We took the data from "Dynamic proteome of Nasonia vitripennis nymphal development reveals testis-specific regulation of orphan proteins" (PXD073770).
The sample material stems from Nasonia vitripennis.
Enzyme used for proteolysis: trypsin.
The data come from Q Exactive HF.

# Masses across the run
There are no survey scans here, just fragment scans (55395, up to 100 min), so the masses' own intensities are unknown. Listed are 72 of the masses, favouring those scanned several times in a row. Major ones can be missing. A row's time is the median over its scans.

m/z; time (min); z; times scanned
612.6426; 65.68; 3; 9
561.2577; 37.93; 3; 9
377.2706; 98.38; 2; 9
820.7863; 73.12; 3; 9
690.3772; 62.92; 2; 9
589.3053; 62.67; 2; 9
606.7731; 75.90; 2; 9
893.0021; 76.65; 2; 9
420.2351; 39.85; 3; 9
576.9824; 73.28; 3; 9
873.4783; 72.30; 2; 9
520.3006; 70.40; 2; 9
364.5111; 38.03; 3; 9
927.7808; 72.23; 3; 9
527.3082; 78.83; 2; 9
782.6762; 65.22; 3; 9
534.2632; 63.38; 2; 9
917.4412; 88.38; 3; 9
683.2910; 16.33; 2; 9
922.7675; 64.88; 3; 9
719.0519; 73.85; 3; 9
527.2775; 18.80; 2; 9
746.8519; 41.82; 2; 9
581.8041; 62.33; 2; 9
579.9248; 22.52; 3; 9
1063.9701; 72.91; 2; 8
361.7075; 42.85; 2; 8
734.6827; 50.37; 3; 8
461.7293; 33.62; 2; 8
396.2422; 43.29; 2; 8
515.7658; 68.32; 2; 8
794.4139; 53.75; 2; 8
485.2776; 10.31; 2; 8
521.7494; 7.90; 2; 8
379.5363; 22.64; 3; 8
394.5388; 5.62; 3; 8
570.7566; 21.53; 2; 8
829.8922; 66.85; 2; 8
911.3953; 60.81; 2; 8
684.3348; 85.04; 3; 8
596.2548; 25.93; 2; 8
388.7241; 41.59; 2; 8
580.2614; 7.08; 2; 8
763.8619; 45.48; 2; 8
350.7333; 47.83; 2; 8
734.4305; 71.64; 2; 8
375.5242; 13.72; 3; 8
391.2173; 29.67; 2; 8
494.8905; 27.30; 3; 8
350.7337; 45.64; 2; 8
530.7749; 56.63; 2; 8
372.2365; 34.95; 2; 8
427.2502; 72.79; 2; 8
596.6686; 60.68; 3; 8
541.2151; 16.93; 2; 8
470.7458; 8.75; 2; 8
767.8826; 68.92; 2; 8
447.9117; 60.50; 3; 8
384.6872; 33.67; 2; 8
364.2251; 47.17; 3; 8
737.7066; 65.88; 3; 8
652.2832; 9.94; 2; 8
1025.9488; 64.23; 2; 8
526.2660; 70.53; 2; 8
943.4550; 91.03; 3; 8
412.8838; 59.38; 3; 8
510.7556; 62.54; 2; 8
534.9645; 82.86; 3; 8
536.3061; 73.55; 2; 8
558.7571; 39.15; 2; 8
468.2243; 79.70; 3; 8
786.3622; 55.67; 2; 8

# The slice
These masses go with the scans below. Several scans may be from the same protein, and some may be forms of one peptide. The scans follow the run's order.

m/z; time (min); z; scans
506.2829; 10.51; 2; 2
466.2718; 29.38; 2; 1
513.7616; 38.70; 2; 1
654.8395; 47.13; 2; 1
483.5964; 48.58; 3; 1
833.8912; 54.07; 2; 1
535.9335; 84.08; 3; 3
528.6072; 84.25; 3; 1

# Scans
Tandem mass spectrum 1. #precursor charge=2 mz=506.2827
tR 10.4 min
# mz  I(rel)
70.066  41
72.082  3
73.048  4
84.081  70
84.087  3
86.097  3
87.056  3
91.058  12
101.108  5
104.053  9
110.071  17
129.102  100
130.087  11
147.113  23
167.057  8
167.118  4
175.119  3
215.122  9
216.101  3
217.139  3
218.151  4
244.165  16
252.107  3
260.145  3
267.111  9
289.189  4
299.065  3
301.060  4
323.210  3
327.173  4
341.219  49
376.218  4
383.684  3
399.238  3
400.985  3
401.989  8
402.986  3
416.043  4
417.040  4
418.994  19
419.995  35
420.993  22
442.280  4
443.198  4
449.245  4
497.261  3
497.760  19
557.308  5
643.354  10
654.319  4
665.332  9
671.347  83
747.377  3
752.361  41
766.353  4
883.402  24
Leading candidate: RLEASNPPK, probability 0.99
Protein: Ras-related protein Rab-8A (100115259, A0A7M7G2W1)
Annotated peaks:
70.066	imm P
84.081	imm K-NH3
86.097	imm L/I
87.056	imm N
101.108	imm K
129.102	y1-H2O
130.087	y1-NH3
147.113	y1
244.165	y2
323.210	y3-H2O
327.173	b6-H2O++
341.219	y3
399.238	b3
497.760	p-NH3++
557.308	b5
643.354	a6
654.319	b6-NH3
671.347	b6
Looks chimeric with: KMSSAMSAAK/2 at m/z 506.25, with y2 218.151, b2 260.145, y3 289.189, y4 376.218, y7 665.332, y8 752.361, y9 883.402

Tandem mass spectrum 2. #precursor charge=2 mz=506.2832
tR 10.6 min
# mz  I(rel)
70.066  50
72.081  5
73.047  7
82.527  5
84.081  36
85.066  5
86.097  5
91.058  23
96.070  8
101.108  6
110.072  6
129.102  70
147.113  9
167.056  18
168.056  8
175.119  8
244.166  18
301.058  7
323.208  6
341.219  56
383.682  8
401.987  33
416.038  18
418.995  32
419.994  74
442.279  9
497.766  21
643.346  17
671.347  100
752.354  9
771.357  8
The same precursor as scan 1 and at about the same time. Recurring here: that scan's b6, y1, y2 and y3.
Leading candidate: RLEASNPPK, probability 0.90
Protein: Ras-related protein Rab-8A (100115259, A0A7M7G2W1)
Annotated peaks:
70.066	imm P
84.081	imm K-NH3
86.097	imm L/I
101.108	imm K
129.102	y1-H2O
147.113	y1
244.166	y2
323.208	y3-H2O
341.219	y3
497.766	p-NH3++
671.347	b6

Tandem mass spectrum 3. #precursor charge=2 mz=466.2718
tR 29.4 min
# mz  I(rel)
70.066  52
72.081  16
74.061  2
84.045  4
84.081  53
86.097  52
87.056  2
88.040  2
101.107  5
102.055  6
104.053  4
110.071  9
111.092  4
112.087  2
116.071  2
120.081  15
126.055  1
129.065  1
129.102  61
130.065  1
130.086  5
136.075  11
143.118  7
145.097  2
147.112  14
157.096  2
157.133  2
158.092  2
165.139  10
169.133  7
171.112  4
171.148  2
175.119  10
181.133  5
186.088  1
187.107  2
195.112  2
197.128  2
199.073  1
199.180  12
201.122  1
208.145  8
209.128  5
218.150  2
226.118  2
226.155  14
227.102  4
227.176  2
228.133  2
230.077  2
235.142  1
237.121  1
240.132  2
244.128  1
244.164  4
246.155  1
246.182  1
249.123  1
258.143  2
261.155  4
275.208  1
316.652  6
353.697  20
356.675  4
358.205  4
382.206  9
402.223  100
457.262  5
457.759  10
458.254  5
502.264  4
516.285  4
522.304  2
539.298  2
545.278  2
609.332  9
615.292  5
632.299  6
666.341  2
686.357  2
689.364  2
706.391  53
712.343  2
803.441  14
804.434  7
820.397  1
Leading candidate: KPPSLFSR, probability 0.98
Protein: Ras-related protein Rab-8A (100115259, A0A7M7G2W1)
Annotated peaks:
70.066	imm P
84.081	imm K-NH3
86.097	imm L/I
101.107	a1
112.087	imm R-NH3
120.081	imm F
158.092	y1-NH3
175.119	y1
195.112	PP internal
201.122	SL internal
208.145	b2-H2O
209.128	b2-NH3
226.155	b2
353.697	y6++
402.223	y7++
457.262	p-H2O++
457.759	p-NH3++
522.304	y4
609.332	y5
689.364	y6-NH3
706.391	y6
803.441	y7

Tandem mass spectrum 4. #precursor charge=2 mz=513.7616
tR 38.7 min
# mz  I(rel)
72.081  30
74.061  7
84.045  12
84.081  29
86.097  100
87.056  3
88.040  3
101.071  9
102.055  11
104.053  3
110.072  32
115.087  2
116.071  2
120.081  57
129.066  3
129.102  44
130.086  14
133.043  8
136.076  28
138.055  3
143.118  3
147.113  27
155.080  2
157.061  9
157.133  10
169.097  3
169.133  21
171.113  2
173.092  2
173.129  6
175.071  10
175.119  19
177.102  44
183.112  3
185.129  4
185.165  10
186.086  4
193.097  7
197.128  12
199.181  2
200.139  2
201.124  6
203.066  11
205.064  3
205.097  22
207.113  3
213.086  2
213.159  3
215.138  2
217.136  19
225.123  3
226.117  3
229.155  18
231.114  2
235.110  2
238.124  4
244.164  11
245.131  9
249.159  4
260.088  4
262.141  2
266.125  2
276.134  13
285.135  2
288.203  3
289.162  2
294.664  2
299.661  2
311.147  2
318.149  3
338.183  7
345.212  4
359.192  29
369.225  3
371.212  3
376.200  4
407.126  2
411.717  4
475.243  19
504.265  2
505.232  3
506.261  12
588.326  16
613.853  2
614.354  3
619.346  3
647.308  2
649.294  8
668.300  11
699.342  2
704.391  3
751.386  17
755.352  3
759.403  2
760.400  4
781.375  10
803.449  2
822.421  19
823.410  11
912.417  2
Leading candidate: GFAYIHYR, probability 0.99
Protein: Eukaryotic translation initiation factor 3 subunit G (100114043, A0A7M7G851)
Annotated peaks:
86.097	imm L/I
110.072	imm H
120.081	imm F
136.076	imm Y
175.119	y1
177.102	a2
205.097	b2
207.113	AY-CO internal
235.110	AY internal
276.134	b3
294.664	y4++
338.183	y2
376.200	y5++
411.717	y6++
475.243	y3
588.326	y4
751.386	y5
822.421	y6

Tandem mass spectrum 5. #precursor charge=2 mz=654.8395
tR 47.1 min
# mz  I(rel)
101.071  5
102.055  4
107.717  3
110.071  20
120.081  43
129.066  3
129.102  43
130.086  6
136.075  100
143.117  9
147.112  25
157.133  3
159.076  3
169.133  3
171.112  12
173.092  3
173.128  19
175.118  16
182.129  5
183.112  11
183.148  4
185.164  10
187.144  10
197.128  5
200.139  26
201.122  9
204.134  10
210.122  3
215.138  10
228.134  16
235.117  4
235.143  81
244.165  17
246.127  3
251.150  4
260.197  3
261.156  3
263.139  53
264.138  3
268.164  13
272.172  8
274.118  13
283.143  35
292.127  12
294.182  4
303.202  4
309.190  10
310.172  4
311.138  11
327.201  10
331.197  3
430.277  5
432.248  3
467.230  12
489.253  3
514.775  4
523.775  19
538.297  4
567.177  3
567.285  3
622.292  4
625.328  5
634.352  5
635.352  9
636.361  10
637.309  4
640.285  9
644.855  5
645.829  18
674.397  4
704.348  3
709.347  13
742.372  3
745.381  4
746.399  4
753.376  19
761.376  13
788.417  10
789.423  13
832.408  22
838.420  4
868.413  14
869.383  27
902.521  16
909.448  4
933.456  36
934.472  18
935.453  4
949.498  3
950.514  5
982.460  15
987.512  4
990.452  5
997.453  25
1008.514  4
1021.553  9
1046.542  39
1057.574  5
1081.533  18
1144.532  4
Leading candidate: none found
Seems to contain ions of: YFEDQSYISR/2 at m/z 654.30, with y1 175.118, b2 311.138, y4 538.297, y5 625.328, y7 868.413, y8 997.453, y9 1144.532

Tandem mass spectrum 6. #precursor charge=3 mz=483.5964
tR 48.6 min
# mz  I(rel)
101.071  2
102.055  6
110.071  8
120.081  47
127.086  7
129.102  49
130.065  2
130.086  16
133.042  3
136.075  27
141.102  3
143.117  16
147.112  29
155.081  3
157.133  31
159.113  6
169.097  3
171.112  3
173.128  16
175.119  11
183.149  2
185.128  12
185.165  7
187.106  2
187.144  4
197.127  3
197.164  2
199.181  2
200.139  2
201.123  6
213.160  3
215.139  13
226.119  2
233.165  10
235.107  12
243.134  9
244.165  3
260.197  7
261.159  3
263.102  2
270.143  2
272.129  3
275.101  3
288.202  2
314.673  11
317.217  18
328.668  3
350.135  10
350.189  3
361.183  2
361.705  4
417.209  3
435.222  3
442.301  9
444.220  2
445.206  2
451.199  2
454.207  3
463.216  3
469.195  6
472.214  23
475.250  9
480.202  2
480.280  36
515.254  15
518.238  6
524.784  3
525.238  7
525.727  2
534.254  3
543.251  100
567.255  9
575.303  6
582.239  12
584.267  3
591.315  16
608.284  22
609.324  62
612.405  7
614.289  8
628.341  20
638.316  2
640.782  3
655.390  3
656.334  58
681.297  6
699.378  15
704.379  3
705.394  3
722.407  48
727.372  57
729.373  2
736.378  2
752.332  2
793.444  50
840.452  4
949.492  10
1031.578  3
Leading candidate: ERGEALAIEYGIK, probability 0.99
Protein: Ras-related protein Rab-8A (100115259, A0A7M7G2W1)
Annotated peaks:
102.055	a1
129.102	y1-H2O
130.086	y1-NH3
136.075	imm Y
143.117	GI-CO internal
147.112	y1
157.133	AL-CO internal
159.113	y3++
171.112	GI internal
185.128	AL internal
215.139	IE-CO internal
243.134	IE internal
260.197	y2
272.129	b5++
317.217	y3
328.668	b6++
350.135	EYG internal
361.705	y6++
444.220	a4
454.207	b4-H2O
463.216	IEYG internal
472.214	b4
480.280	y4
515.254	a5
525.238	b5-H2O
543.251	b5
591.315	y5-H2O
609.324	y5
628.341	a6
656.334	b6
699.378	a7
722.407	y6
727.372	b7
793.444	y7
840.452	b8

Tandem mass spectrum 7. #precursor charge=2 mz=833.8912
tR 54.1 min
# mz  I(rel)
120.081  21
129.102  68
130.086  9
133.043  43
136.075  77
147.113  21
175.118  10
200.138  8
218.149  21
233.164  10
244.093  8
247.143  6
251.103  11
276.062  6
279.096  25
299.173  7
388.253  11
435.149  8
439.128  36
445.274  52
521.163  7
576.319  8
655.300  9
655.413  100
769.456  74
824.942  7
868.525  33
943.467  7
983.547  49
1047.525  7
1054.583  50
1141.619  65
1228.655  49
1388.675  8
Leading candidate: YDC[+57.0215]SSADVNPIGGIAK, probability 0.99
Protein: Glutamine-dependent NAD(+) synthetase (A0A7M7LJE2)
Annotated peaks:
129.102	y1-H2O
130.086	y1-NH3
133.043	imm C(cam)
136.075	imm Y
147.113	y1
200.138	y2-H2O
218.149	y2
251.103	a2
276.062	DC[+57.0215] internal
279.096	b2
299.173	GGIA internal
388.253	y4
439.128	b3
445.274	y5
655.413	y7
769.456	y8
868.525	y9
983.547	y10
1054.583	y11
1141.619	y12
1228.655	y13
1388.675	y14

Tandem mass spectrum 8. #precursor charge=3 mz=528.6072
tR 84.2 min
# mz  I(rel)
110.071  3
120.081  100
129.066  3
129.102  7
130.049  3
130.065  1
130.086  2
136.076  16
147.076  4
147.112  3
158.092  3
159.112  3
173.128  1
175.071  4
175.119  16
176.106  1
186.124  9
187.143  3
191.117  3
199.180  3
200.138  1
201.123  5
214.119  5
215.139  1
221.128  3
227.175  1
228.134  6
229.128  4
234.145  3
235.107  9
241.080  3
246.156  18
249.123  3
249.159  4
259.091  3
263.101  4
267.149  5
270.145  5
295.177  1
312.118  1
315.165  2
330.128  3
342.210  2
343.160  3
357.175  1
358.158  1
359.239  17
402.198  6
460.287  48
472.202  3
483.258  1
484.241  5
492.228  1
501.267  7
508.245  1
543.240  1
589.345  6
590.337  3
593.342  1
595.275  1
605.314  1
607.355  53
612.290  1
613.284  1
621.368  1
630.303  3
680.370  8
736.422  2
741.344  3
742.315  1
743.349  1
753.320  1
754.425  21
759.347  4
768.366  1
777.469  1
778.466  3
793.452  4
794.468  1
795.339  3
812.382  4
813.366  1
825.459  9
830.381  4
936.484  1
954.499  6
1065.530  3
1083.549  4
Leading candidate: SSINVEEAFFTLAR, probability 0.99
Protein: Ras-related protein Rab-8A (100115259, A0A7M7G2W1)
Annotated peaks:
120.081	imm F
147.076	a2
158.092	y1-NH3
173.128	SI-CO internal
175.071	b2
175.119	y1
186.124	NV-CO internal
187.143	TL-CO internal
200.138	IN-CO internal
201.123	SI internal
214.119	NV internal
215.139	TL internal
221.128	FT-CO internal
228.134	IN internal
229.128	y2-NH3
241.080	EE-H2O internal
246.156	y2
249.123	FT internal
259.091	EE internal
270.145	b3-H2O
295.177	y5-H2O++
312.118	EEA-H2O internal
315.165	SIN internal
330.128	EEA internal
342.210	y3-NH3
343.160	NVE internal
358.158	VEE internal
359.239	y3
402.198	b4
460.287	y4
472.202	NVEE internal
483.258	b5-H2O
484.241	b5-NH3
501.267	b5
589.345	y5-H2O
607.355	y5
613.284	b6-NH3
630.303	b6
741.344	b7-H2O
754.425	y6
759.347	b7
812.382	b8-H2O
813.366	b8-NH3
825.459	y7
830.381	b8
936.484	y8-H2O
954.499	y8
1065.530	y9-H2O
1083.549	y9

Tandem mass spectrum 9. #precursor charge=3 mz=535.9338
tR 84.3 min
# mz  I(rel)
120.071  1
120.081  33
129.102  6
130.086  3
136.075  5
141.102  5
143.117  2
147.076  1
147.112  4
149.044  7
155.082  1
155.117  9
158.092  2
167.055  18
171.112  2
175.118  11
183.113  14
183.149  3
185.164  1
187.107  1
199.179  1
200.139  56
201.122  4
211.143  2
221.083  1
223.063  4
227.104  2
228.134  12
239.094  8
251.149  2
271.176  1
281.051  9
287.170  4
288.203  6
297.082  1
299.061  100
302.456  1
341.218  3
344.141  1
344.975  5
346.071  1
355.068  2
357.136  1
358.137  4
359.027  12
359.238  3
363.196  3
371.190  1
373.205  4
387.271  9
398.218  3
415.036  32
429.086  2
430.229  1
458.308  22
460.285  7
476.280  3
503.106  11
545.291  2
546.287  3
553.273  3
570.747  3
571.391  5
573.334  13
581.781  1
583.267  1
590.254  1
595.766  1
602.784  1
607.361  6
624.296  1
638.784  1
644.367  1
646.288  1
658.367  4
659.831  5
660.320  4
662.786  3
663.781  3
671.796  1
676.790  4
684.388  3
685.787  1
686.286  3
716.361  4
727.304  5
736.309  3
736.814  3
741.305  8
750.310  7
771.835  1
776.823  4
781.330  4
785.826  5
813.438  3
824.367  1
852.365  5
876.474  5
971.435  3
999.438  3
Leading candidate: SSINVEEAFFTLAR and a sodium ion in place of a proton (+21.982 Da), position not fixed by the fragments, probability 0.40
Protein: Ras-related protein Rab-8A (100115259, A0A7M7G2W1), if the peptide is right
Annotated peaks:
120.081	imm F
147.076	a2
158.092	y1-NH3
175.118	y1
359.238	y3
460.285	y4
553.273	y9++
607.361	y5
659.831	y11++
716.361	y12++
781.330	b7
852.365	b8
971.435	a9
999.438	b9

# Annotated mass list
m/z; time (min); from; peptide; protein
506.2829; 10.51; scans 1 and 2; RLEASNPPK; Ras-related protein Rab-8A (A0A7M7G2W1)
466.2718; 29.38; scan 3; KPPSLFSR; Ras-related protein Rab-8A (A0A7M7G2W1)
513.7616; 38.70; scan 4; GFAYIHYR; Eukaryotic translation initiation factor 3 subunit G (A0A7M7G851)
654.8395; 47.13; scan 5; no label; -
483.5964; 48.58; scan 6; ERGEALAIEYGIK; Ras-related protein Rab-8A (A0A7M7G2W1)
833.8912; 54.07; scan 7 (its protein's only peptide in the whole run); YDC[+57.0215]SSADVNPIGGIAK; Glutamine-dependent NAD(+) synthetase (A0A7M7LJE2) (rests on one peptide)
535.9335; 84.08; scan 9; SSINVEEAFFTLAR with a sodium ion in place of a proton (+21.982 Da); the site is not settled (only a guess); Ras-related protein Rab-8A (A0A7M7G2W1), if the peptide is right
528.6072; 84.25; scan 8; SSINVEEAFFTLAR; Ras-related protein Rab-8A (A0A7M7G2W1)

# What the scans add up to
- Scans 1, 2, 3, 6 and 8: 4 peptides of Ras-related protein Rab-8A (100115259, A0A7M7G2W1). These scans cover residues 134-146, 154-167, 176-184 and 198-205 of its 209 residues. Scan 9 may belong here too.